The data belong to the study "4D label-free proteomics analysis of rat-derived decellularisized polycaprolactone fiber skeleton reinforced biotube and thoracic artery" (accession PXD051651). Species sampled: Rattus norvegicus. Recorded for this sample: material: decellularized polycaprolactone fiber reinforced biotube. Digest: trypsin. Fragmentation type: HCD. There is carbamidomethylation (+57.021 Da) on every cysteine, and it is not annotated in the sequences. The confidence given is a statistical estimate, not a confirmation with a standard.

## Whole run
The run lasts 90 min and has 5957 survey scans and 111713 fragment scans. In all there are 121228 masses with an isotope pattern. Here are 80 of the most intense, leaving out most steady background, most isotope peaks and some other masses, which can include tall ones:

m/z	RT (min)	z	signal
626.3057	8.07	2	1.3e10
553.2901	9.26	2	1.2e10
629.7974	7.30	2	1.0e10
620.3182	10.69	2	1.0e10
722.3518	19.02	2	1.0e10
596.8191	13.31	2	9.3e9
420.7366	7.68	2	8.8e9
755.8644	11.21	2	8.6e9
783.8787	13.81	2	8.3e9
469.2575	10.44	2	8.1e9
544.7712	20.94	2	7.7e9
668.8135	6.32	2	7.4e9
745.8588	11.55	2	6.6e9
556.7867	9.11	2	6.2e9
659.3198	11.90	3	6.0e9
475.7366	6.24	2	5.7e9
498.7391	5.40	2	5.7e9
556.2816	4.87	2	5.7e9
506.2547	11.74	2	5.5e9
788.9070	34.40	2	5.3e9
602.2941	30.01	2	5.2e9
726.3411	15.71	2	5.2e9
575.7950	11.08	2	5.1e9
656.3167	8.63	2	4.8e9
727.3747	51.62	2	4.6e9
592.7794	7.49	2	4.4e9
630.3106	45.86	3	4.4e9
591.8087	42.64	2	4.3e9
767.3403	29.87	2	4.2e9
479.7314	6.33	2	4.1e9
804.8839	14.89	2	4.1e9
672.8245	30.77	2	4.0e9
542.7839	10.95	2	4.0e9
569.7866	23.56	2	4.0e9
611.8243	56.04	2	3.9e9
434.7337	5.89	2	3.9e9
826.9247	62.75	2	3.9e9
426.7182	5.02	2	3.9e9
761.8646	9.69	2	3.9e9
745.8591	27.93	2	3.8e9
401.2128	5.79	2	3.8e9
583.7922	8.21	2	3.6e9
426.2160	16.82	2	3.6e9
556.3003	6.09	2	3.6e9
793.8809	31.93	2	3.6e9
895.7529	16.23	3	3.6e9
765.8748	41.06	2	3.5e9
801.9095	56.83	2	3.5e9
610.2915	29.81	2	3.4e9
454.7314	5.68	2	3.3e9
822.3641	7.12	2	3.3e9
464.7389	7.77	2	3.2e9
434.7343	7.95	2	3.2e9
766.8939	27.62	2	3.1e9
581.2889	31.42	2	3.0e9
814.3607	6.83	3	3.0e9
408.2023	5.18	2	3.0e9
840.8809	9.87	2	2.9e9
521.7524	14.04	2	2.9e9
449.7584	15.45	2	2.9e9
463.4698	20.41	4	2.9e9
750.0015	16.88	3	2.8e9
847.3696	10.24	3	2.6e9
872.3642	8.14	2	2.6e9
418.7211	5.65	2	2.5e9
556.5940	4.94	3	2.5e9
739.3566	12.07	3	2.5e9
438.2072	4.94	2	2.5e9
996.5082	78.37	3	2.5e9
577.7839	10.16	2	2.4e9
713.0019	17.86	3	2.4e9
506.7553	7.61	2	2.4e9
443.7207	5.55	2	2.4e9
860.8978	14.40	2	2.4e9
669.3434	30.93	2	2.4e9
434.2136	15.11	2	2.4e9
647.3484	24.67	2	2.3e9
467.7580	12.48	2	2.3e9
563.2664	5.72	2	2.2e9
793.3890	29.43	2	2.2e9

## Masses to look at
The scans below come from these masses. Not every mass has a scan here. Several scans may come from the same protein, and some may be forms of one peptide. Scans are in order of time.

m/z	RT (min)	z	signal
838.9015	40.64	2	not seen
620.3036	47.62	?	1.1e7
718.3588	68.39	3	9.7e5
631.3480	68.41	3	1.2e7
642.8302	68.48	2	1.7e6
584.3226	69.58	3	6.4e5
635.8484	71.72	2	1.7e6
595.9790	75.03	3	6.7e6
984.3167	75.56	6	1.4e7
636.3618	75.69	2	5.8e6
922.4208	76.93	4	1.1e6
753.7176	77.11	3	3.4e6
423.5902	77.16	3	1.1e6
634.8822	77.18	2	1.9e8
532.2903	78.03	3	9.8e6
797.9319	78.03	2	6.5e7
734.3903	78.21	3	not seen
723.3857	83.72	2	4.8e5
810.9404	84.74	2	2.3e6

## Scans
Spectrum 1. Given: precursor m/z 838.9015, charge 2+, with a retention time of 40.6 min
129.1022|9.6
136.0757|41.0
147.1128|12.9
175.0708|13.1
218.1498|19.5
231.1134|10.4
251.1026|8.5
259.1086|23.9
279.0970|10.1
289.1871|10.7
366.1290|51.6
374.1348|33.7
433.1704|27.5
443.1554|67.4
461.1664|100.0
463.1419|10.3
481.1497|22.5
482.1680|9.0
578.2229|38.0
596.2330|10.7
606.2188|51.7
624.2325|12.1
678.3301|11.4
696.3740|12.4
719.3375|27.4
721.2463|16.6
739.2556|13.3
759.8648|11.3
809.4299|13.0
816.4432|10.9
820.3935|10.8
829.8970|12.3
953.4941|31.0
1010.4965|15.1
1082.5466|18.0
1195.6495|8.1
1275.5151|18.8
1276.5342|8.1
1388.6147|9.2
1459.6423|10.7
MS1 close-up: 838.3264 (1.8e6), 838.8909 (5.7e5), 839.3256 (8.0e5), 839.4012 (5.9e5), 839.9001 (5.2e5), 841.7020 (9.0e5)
Ion assignments:
y(1)-H2O: 129.1022
imm(Y): 136.0757
y(1): 147.1128
y(2): 218.1498
y(3): 289.1871
b(4): 482.1680
y(12)++: 678.3301
y(13)++: 759.8648
y(8): 816.4432
precursor-H2O++: 829.8970
y(9): 953.4941
y(10): 1082.5466
b(11): 1275.5151
b(12): 1388.6147
b(13): 1459.6423
Sequences that fit:
1. ASYCIEHGDLELAAK | very high, 99%
Protein: MICOS complex subunit MIC60 (Immt, A0A8I6A9C1)

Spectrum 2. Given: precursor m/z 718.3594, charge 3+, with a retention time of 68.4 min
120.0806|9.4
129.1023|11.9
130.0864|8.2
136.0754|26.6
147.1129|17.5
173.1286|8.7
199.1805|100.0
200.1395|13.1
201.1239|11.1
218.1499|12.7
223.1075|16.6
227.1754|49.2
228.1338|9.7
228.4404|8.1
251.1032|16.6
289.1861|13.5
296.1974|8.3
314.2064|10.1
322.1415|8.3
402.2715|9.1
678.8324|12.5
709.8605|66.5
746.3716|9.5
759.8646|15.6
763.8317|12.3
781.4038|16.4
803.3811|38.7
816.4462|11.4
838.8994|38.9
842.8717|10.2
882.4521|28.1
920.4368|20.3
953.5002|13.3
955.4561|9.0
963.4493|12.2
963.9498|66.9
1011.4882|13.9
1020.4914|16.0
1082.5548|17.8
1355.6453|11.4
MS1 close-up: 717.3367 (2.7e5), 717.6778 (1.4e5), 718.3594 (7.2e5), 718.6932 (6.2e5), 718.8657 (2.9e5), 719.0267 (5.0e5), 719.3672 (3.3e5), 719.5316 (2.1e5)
Relative to scan 1, the neutral mass is about 476.27 Da heavier. Shared peaks include scan 1's y(1), y(2), y(3), y(8), y(9), y(10) and y(13)++.
Ion assignments:
y(1)-H2O: 129.1023
y(1)-NH3: 130.0864
imm(Y): 136.0754
y(1): 147.1129
a(2): 199.1805
y(2)-H2O: 200.1395
y(2)-NH3: 201.1239
y(2): 218.1499
SY-CO internal: 223.1075
b(2): 227.1754
SY internal: 251.1032
y(3): 289.1861
b(3)-H2O: 296.1974
b(3): 314.2064
SYA internal: 322.1415
y(4): 402.2715
y(13)++: 759.8646
y(14)++: 803.3811
y(8): 816.4462
y(15)++: 838.8994
y(16)++: 920.4368
y(9): 953.5002
y(17)++: 963.9498
y(18)-H2O++: 1011.4882
y(18)++: 1020.4914
y(10): 1082.5548
Sequences that fit:
1. LLSYASYCIEHGDLELAAK | very high, 99%
Protein: MICOS complex subunit MIC60 (Immt, A0A8I6A9C1)

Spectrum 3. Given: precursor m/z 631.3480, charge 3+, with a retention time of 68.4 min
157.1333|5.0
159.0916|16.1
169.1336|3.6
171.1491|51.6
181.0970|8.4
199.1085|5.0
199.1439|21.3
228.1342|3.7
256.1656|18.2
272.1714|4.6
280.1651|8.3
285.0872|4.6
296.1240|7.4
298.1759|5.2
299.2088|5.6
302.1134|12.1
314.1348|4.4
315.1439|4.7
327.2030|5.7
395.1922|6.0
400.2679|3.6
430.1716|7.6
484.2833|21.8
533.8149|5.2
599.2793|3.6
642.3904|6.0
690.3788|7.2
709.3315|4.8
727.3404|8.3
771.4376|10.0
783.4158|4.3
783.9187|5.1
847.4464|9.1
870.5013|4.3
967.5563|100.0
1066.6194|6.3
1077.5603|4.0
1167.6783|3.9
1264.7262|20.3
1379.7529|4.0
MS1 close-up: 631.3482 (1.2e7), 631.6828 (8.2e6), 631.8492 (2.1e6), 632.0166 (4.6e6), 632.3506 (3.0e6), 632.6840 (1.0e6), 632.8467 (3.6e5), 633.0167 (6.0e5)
Ion assignments:
imm(W): 159.0916
a(2): 171.1491
PT-H2O internal: 181.0970
PT internal: 199.1085
b(2): 199.1439
VGA internal: 228.1342
b(3): 256.1656
y(2): 272.1714
PTV-H2O internal: 280.1651
DPT-H2O internal: 296.1240
PTV internal: 298.1759
a(4): 299.2088
WD internal: 302.1134
DPT internal: 314.1348
GAW internal: 315.1439
b(4): 327.2030
y(3): 400.2679
GAWD internal: 430.1716
y(8)++: 484.2833
y(9)++: 533.8149
y(5): 642.3904
y(12)++: 690.3788
y(6): 771.4376
y(13)++: 783.4158
y(13)++ iso1: 783.9187
y(15)++: 847.4464
y(7): 870.5013
y(8): 967.5563
y(9): 1066.6194
y(10): 1167.6783
y(11): 1264.7262
y(12): 1379.7529
Sequences that fit:
1. VVGAWDPTVPVEEIKPR | very high, 99%
Protein: Glutathione peroxidase (Gpx7, A0A8I6ARN0)

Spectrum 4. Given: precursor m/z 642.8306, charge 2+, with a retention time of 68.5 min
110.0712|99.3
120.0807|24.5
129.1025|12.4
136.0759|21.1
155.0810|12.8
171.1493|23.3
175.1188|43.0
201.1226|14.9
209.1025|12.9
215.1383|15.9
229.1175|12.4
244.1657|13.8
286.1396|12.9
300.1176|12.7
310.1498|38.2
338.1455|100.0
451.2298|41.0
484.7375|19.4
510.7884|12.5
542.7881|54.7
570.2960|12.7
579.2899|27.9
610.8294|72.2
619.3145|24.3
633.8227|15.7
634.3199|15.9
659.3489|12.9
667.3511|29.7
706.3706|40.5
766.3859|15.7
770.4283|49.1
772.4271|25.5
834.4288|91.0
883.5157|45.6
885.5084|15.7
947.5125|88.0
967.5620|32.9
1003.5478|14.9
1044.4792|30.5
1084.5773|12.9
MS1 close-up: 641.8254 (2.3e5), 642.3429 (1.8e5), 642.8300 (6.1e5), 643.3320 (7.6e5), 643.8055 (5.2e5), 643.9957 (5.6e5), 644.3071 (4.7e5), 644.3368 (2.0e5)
Ion assignments:
imm(H): 110.0712
y(1): 175.1188
AH internal: 209.1025
a(3): 310.1498
b(3): 338.1455
b(4): 451.2298
y(8)-CH4SO++: 510.7884
y(8)++: 542.7881
b(5): 579.2899
precursor-CH4SO++: 610.8294
precursor-H2O++: 633.8227
precursor-NH3++: 634.3199
y(5): 706.3706
y(6)-CH4SO: 770.4283
y(6): 834.4288
y(7)-CH4SO: 883.5157
y(7): 947.5125
y(8): 1084.5773
Sequences that fit:
1. [Acetyl]-SAHLQWM[Oxidation]VVR | very high, 99%
Protein: Large ribosomal subunit protein eL28 (AABR07016623.1, D3ZEI0)

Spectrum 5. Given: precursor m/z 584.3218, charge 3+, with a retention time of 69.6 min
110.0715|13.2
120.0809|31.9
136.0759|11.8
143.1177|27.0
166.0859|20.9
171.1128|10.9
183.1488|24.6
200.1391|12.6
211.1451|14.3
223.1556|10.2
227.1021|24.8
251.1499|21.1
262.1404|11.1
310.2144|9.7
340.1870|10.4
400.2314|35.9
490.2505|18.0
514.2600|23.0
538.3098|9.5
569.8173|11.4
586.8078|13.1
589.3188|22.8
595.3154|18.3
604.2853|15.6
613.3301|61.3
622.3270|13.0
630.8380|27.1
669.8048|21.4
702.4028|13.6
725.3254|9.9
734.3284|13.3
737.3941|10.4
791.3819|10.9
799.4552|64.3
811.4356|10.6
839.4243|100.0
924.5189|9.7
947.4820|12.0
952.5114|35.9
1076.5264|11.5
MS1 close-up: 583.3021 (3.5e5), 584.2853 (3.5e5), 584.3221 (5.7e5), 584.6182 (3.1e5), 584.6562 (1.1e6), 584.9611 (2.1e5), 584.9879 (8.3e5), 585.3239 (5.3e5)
Ion assignments:
b(2)-NH3++: 120.0809
LP-CO internal: 183.1488
LP internal: 211.1451
PE internal: 227.1021
y(2): 262.1404
PLV internal: 310.2144
PEL internal: 340.1870
y(7)++: 400.2314
y(4): 490.2505
b(4): 514.2600
y(10)++: 569.8173
y(5): 589.3188
b(5)-H2O: 595.3154
b(5): 613.3301
y(6): 702.4028
y(7): 799.4552
a(7): 811.4356
b(7): 839.4243
a(8): 924.5189
b(8): 952.5114
Sequences that fit:
1. RVEEVPELPLVVEDK | very high, 99%
Protein: a variant or close relative of Large ribosomal subunit protein uL4 (Rpl4, P50878)

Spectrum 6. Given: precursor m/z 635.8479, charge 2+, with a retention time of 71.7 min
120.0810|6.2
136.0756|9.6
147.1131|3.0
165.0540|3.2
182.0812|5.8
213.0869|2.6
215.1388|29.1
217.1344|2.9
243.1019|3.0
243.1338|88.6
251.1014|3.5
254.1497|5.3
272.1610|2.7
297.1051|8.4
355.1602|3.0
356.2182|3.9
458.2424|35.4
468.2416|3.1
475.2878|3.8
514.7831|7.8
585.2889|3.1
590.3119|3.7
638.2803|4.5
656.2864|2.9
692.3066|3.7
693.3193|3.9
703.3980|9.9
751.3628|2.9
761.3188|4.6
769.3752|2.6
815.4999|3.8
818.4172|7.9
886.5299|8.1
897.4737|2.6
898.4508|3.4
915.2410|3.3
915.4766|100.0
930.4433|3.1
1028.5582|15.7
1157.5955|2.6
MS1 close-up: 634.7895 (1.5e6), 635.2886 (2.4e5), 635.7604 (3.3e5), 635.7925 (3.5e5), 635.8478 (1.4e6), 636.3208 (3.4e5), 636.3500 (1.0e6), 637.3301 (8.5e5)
Ion assignments:
y(1): 147.1131
PD internal: 213.0869
a(2): 215.1388
b(2): 243.1338
b(3): 356.2182
y(8)++: 458.2424
y(4): 475.2878
y(9)++: 514.7831
y(5): 590.3119
PDLDNT internal: 656.2864
y(6): 703.3980
y(7): 818.4172
y(8)-H2O: 897.4737
y(8)-NH3: 898.4508
y(8): 915.4766
y(9): 1028.5582
y(10): 1157.5955
Sequences that fit:
1. LEIPDLDNTIK | very high, 99%
Protein: Very-long-chain 3-oxoacyl-CoA reductase (Hsd17b12, Q6P7R8)

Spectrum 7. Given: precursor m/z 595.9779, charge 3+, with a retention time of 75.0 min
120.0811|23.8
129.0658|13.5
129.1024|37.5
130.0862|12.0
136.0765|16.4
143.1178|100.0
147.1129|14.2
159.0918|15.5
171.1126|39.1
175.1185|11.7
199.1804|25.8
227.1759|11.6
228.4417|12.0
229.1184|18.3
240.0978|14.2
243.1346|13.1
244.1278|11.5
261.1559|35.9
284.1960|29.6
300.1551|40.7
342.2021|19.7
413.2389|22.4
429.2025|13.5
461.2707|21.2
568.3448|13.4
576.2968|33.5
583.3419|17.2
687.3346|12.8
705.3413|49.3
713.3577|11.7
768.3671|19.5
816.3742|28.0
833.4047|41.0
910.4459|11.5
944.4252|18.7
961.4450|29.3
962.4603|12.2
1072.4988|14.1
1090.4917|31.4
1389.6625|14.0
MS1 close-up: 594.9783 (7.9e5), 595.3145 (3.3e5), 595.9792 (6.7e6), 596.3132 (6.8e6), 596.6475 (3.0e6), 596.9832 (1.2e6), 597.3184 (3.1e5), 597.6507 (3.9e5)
Ion assignments:
y(1)-H2O: 129.1024
y(1)-NH3: 130.0862
a(2): 143.1178
y(1): 147.1129
b(2): 171.1126
II-CO internal: 199.1804
II internal: 227.1759
LD internal: 229.1184
LE internal: 243.1346
y(2)-NH3: 244.1278
y(2): 261.1559
b(3): 284.1960
LDA internal: 300.1551
ILD internal: 342.2021
ILDA internal: 413.2389
y(4): 461.2707
y(5): 576.2968
b(6): 583.3419
y(6)-H2O: 687.3346
y(6): 705.3413
y(7)-NH3: 816.3742
y(7): 833.4047
y(8)-NH3: 944.4252
y(8): 961.4450
y(9)-H2O: 1072.4988
y(9): 1090.4917
y(12): 1389.6625
Sequences that fit:
1. GIILDALEQQEDSINK | very high, 99%
Protein: PRA1 family protein 3 (Arl6ip5, Q9ES40)

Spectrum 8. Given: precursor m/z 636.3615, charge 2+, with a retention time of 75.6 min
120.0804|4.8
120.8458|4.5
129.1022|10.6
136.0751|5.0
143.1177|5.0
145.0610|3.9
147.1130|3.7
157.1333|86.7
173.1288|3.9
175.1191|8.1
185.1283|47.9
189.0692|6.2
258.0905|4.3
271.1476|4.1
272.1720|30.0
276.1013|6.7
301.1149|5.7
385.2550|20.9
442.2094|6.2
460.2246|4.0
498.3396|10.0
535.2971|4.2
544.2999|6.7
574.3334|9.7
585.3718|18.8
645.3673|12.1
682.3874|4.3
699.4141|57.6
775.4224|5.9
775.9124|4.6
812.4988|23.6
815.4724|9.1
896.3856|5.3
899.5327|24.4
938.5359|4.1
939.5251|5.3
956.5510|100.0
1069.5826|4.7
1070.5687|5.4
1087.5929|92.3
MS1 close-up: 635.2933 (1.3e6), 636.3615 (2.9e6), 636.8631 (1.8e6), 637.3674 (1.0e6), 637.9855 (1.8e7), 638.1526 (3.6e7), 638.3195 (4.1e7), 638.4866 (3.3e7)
Ion assignments:
GS internal: 145.0610
a(2): 157.1333
y(1): 175.1191
b(2): 185.1283
MG internal: 189.0692
MGS-H2O internal: 258.0905
y(2): 272.1720
MGS internal: 276.1013
y(3): 385.2550
b(5)-H2O: 442.2094
b(5): 460.2246
y(4): 498.3396
y(10)-H2O++: 535.2971
y(10)++: 544.2999
y(5): 585.3718
y(6)-NH3: 682.3874
y(6): 699.4141
y(7): 812.4988
y(8): 899.5327
y(9)-H2O: 938.5359
y(9)-NH3: 939.5251
y(9): 956.5510
y(10)-H2O: 1069.5826
y(10)-NH3: 1070.5687
y(10): 1087.5929
Sequences that fit:
1. AIMGSINSILPR | very high, 99%
Protein: Very-long-chain 3-oxoacyl-CoA reductase (Hsd17b12, Q6P7R8)

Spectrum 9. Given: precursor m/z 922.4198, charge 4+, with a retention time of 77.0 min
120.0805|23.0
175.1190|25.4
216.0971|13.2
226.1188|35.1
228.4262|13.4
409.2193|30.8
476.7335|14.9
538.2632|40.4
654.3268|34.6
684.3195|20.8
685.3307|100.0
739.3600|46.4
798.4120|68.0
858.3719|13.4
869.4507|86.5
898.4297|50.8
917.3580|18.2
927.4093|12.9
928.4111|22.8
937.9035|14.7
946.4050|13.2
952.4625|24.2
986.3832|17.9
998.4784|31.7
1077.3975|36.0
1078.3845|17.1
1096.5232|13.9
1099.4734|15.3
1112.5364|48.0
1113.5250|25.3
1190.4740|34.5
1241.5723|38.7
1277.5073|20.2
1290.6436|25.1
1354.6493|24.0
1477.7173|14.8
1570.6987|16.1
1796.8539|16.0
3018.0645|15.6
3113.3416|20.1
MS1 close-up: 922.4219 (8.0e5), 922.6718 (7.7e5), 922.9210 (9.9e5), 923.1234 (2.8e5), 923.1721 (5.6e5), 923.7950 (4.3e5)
Ion assignments:
imm(F): 120.0805
y(1): 175.1190
SQ internal: 216.0971
PQ internal: 226.1188
y(3): 409.2193
y(4): 538.2632
PQSELE internal: 684.3195
y(5): 685.3307
y(6): 798.4120
b(16)-H2O++: 858.3719
y(7): 869.4507
y(15)++: 898.4297
b(8): 917.3580
b(18)-NH3++: 937.9035
b(18)++: 946.4050
y(8): 998.4784
b(9): 1077.3975
y(9): 1112.5364
b(10): 1190.4740
y(10): 1241.5723
b(11): 1277.5073
y(11): 1354.6493
Sequences that fit:
1. TFHEASEDCISQGGTLGTPQSELENEALFEYAR | high, 90%
Protein: Ribosomal RNA-processing protein 42 (Exosc7, A0ABK0M8G9)

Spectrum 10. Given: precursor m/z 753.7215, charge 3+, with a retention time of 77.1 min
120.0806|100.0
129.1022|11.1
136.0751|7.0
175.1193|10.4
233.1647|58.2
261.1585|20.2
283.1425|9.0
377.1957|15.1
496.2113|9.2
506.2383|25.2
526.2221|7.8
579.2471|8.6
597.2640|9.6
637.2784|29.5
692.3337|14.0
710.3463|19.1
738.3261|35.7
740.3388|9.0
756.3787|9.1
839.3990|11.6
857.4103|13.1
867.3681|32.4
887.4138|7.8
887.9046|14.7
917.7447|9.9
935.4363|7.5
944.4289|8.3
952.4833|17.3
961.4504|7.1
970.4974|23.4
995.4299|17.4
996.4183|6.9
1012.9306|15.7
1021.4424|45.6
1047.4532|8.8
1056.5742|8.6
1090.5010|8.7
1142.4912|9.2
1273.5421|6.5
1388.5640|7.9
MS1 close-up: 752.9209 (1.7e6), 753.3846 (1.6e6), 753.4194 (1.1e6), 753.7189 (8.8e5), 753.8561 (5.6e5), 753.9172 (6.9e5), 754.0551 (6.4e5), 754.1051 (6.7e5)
Compared with scan 7, this peptide measures about 473.23 Da heavier. Recurring here: that scan's y(2), y(8) and y(9). Shifted by that mass: that scan's b(6) to 1056.5742 (b(10) here).
Ion assignments:
y(1)-H2O: 129.1022
y(2): 261.1585
y(8)-NH3: 944.4289
y(8): 961.4504
b(10): 1056.5742
y(9): 1090.5010
Sequences that fit:
1. KTPM[Oxidation]GIILDALEQQEDSINK | low, 60%
Protein: PRA1 family protein 3 (Arl6ip5, Q9ES40), if the peptide is right

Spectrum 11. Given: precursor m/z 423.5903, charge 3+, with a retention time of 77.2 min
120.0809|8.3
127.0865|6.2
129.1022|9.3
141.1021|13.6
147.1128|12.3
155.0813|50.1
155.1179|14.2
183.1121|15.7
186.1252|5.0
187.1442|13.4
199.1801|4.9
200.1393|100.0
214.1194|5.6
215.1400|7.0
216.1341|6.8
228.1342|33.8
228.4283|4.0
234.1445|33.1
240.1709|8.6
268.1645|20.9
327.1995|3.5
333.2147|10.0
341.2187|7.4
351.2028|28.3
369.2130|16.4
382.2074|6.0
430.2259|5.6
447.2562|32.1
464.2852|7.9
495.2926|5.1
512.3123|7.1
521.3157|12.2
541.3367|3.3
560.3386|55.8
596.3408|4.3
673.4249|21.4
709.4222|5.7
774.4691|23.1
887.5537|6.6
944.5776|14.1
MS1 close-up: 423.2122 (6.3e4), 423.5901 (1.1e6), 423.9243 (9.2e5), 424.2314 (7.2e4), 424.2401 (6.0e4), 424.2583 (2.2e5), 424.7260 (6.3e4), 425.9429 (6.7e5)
Ion assignments:
PG-CO internal: 127.0865
y(1)-H2O: 129.1022
y(1): 147.1128
PG internal: 155.0813
NV-CO internal: 186.1252
IT-CO internal: 187.1442
a(2): 200.1393
NV internal: 214.1194
IT internal: 215.1400
y(2)-H2O: 216.1341
b(2): 228.1342
y(2): 234.1445
IPG internal: 268.1645
y(3): 333.2147
LLN internal: 341.2187
PGIT internal: 369.2130
b(4): 382.2074
y(4)-NH3: 430.2259
y(4): 447.2562
b(5): 495.2926
y(10)-H2O++: 512.3123
y(10)++: 521.3157
y(5): 560.3386
b(6): 596.3408
y(6): 673.4249
b(7): 709.4222
y(7): 774.4691
y(8): 887.5537
y(9): 944.5776
Sequences that fit:
1. NIPGITLLNVSK | very high, 99%
Protein: Large ribosomal subunit protein uL4 (Rpl4, P50878)

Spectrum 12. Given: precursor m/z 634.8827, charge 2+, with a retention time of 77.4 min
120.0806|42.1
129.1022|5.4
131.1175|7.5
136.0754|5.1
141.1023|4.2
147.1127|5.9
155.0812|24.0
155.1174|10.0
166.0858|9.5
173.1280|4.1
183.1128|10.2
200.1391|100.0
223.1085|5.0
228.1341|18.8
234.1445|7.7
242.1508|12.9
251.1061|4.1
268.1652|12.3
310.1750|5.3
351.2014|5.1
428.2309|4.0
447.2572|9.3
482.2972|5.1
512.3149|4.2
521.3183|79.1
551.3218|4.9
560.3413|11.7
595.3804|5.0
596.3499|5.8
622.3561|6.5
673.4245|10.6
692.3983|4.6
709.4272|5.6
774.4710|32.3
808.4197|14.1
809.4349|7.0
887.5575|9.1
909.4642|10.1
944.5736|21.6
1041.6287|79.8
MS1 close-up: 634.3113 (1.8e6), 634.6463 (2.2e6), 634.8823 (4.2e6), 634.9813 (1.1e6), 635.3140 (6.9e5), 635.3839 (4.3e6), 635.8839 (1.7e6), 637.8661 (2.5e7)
Same neutral mass as scan 11, in a different charge state and at about the same time. Recurring here: scan 11's y(2), y(4), y(5), y(6), y(7), y(8), y(9) and y(10)++.
Ion assignments:
y(1)-H2O: 129.1022
y(1): 147.1127
PG internal: 155.0812
a(2): 200.1391
b(2): 228.1341
y(2): 234.1445
IPG internal: 268.1652
y(4): 447.2572
PGITL internal: 482.2972
y(10)-H2O++: 512.3149
y(10)++: 521.3183
y(5): 560.3413
PGITLL internal: 595.3804
y(6): 673.4245
b(7)-NH3: 692.3983
b(7): 709.4272
y(7): 774.4710
y(8): 887.5575
y(9): 944.5736
y(10): 1041.6287
Sequences that fit:
1. NIPGITLLNVSK | very high, 99%
Protein: Large ribosomal subunit protein uL4 (Rpl4, P50878)

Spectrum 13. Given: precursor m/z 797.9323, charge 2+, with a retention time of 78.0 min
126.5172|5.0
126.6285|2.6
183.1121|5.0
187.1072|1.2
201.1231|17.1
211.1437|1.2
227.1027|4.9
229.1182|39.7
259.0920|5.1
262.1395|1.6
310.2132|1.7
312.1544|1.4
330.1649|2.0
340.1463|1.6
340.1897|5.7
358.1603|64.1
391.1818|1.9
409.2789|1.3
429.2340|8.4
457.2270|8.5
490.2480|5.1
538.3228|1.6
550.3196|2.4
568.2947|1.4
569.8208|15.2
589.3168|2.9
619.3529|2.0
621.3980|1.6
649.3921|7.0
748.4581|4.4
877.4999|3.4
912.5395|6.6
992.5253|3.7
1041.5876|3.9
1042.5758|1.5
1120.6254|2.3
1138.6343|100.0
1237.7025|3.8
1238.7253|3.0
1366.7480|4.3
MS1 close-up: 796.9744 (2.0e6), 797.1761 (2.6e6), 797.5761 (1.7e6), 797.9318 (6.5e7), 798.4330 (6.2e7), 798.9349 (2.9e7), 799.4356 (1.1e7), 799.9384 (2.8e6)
Against scan 5, the neutral mass is about 156.09 Da lighter. Shared peaks include scan 5's y(2), y(4), y(5) and y(10)++. Shifted by that mass: scan 5's b(4) to 358.1603 (b(3) here), b(5) to 457.2270 (b(4) here).
Ion assignments:
a(2): 201.1231
LP internal: 211.1437
PE internal: 227.1027
b(2): 229.1182
EE internal: 259.0920
y(2): 262.1395
PLV internal: 310.2132
a(3): 330.1649
b(3)-H2O: 340.1463
b(3): 358.1603
y(3): 391.1818
PLVV internal: 409.2789
a(4): 429.2340
b(4): 457.2270
y(4): 490.2480
PLVVE internal: 538.3228
PELPL internal: 550.3196
y(10)++: 569.8208
y(5): 589.3168
y(11)++: 619.3529
PELPLV internal: 649.3921
y(8): 912.5395
y(9): 1041.5876
y(10)-H2O: 1120.6254
y(10): 1138.6343
y(11): 1237.7025
y(12): 1366.7480
Sequences that fit:
1. VEEVPELPLVVEDK | very high, 99%
Protein: Large ribosomal subunit protein uL4 (Rpl4, P50878)

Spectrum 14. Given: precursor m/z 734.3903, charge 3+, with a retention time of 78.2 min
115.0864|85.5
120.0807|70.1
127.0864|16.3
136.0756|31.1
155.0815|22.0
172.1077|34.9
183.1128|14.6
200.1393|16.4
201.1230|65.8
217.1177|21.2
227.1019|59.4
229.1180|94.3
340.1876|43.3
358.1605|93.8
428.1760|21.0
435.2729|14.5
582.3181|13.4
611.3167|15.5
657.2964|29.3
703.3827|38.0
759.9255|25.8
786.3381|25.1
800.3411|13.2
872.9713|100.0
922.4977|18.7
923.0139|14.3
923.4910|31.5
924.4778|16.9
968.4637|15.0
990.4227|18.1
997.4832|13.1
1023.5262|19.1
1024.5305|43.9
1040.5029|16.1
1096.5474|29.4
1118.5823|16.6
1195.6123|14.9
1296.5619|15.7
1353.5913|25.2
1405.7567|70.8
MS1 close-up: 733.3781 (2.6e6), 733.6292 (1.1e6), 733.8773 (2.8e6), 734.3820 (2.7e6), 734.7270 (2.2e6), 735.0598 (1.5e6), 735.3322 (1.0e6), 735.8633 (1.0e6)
Against scan 13, the neutral mass is about 606.30 Da heavier. The peaks in common include that scan's b(2) and b(3). Moved by the same mass, divided by the ion's charge: that scan's y(3) to 997.4832 (y(8) here), y(4) to 1096.5474 (y(9) here), y(5) to 1195.6123 (y(10) here), y(10)++ to 872.9713 (y(15)++ here), y(11)++ to 922.4977 (y(16)++ here).
Ion assignments:
imm(Y): 136.0756
a(2): 201.1230
PE internal: 227.1019
b(2): 229.1180
PEL internal: 340.1876
b(3): 358.1605
y(12)++: 703.3827
y(13)++: 759.9255
y(15)++: 872.9713
y(16)++: 922.4977
y(8): 997.4832
y(9): 1096.5474
y(10): 1195.6123
y(12): 1405.7567
Sequences that fit:
1. VEEVPELPLVVEDKVESYK | high, 90%
Protein: Large ribosomal subunit protein uL4 (Rpl4, P50878)

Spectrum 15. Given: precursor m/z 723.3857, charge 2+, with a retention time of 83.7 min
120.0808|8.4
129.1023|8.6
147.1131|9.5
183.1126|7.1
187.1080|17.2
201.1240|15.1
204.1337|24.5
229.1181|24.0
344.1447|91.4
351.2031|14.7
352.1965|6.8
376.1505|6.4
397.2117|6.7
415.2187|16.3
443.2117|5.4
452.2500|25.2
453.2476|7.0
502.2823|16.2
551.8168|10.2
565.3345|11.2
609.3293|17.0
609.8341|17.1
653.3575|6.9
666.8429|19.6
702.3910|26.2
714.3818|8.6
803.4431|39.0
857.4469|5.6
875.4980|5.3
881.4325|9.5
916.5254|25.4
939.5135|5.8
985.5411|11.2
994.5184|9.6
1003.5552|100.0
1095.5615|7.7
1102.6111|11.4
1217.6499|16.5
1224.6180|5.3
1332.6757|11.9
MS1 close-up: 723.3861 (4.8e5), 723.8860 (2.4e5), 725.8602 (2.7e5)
Ion assignments:
imm(F): 120.0808
y(1)-H2O: 129.1023
y(1): 147.1131
y(2)-NH3: 187.1080
a(2): 201.1240
y(2): 204.1337
b(2): 229.1181
b(3): 344.1447
y(3): 351.2031
LTH internal: 352.1965
a(4): 415.2187
b(4): 443.2117
y(4): 452.2500
THLT internal: 453.2476
y(9)++: 502.2823
y(10)++: 551.8168
y(5): 565.3345
y(11)++: 609.3293
y(11)++ iso1: 609.8341
y(12)++: 666.8429
y(6): 702.3910
precursor-H2O++: 714.3818
y(7): 803.4431
b(8): 881.4325
y(8): 916.5254
y(9)-H2O: 985.5411
b(9): 994.5184
y(9): 1003.5552
b(10): 1095.5615
y(11): 1217.6499
b(11)-H2O: 1224.6180
y(12): 1332.6757
Sequences that fit:
1. LDDVSLTHLTFGK | very high, 99%
Protein: Prohibitin 1 (Phb1, P67779)

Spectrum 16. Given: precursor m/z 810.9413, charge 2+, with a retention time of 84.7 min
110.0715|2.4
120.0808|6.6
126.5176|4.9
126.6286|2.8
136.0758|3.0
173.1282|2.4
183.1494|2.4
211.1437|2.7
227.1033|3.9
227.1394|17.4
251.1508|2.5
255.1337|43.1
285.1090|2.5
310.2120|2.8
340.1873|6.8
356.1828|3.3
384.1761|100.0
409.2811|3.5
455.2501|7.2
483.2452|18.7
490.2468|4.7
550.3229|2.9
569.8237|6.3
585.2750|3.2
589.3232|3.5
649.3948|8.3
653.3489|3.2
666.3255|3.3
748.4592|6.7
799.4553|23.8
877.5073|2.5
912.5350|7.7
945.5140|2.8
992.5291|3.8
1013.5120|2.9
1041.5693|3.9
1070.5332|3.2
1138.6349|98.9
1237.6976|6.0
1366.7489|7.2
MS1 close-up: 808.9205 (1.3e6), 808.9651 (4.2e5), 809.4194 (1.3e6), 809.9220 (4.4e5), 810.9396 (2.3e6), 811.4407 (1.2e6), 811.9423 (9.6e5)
Compared with scan 13, this peptide measures about 26.02 Da heavier. Shared peaks include scan 13's y(4), y(5), y(8), y(9), y(10), y(10)++, y(11) and y(12). Moved by the same mass: scan 13's b(2) to 255.1337, b(3) to 384.1761, b(4) to 483.2452.
Ion assignments:
LP-CO internal: 183.1494
LP internal: 211.1437
PE internal: 227.1033
a(2): 227.1394
b(2): 255.1337
PLV internal: 310.2120
PEL internal: 340.1873
a(3): 356.1828
b(3): 384.1761
PLVV internal: 409.2811
a(4): 455.2501
b(4): 483.2452
y(4): 490.2468
PELPL internal: 550.3229
y(10)++: 569.8237
y(5): 589.3232
PELPLV internal: 649.3948
PLVVED internal: 653.3489
y(7): 799.4553
y(8): 912.5350
y(9): 1041.5693
y(10): 1138.6349
y(11): 1237.6976
y(12): 1366.7489
Sequences that fit:
1. [Delta:H(2)C(2)]-VEEVPELPLVVEDK | high, 85%
Protein: Large ribosomal subunit protein uL4 (Rpl4, P50878)

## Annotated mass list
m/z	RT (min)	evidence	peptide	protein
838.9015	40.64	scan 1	ASYCIEHGDLELAAK	Immt
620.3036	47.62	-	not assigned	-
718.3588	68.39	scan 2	LLSYASYCIEHGDLELAAK	Immt
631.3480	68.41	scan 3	VVGAWDPTVPVEEIKPR	Gpx7
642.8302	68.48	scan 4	[Acetyl]-SAHLQWM[Oxidation]VVR	Large ribosomal subunit protein eL28 (D3ZEI0)
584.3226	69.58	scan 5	RVEEVPELPLVVEDK	a variant or close relative of Rpl4
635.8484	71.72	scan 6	LEIPDLDNTIK	Hsd17b12
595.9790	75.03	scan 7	GIILDALEQQEDSINK	Arl6ip5
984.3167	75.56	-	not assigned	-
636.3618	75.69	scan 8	AIMGSINSILPR	Hsd17b12
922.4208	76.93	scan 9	TFHEASEDCISQGGTLGTPQSELENEALFEYAR	Exosc7
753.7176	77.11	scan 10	KTPM[Oxidation]GIILDALEQQEDSINK (uncertain)	Arl6ip5, if the peptide is right
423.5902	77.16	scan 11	NIPGITLLNVSK	Rpl4
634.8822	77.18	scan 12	NIPGITLLNVSK	Rpl4
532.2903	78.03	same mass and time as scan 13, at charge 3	VEEVPELPLVVEDK	Rpl4
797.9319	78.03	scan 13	VEEVPELPLVVEDK	Rpl4
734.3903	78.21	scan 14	VEEVPELPLVVEDKVESYK	Rpl4
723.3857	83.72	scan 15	LDDVSLTHLTFGK	Phb1
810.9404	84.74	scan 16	[Delta:H(2)C(2)]-VEEVPELPLVVEDK	Rpl4

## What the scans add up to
- Scans 1 and 2: 2 peptides of MICOS complex subunit MIC60 (Immt, A0A8I6A9C1). These scans cover residues 691-709 of its 793 residues.
- Scans 5, 11, 12, 13, 14 and 16: 4 peptides of Large ribosomal subunit protein uL4 (Rpl4, P50878) or of its close relatives.
- Scans 6 and 8: 2 peptides of Very-long-chain 3-oxoacyl-CoA reductase (Hsd17b12, Q6P7R8). These scans cover residues 145-155 and 276-287 of its 312 residues.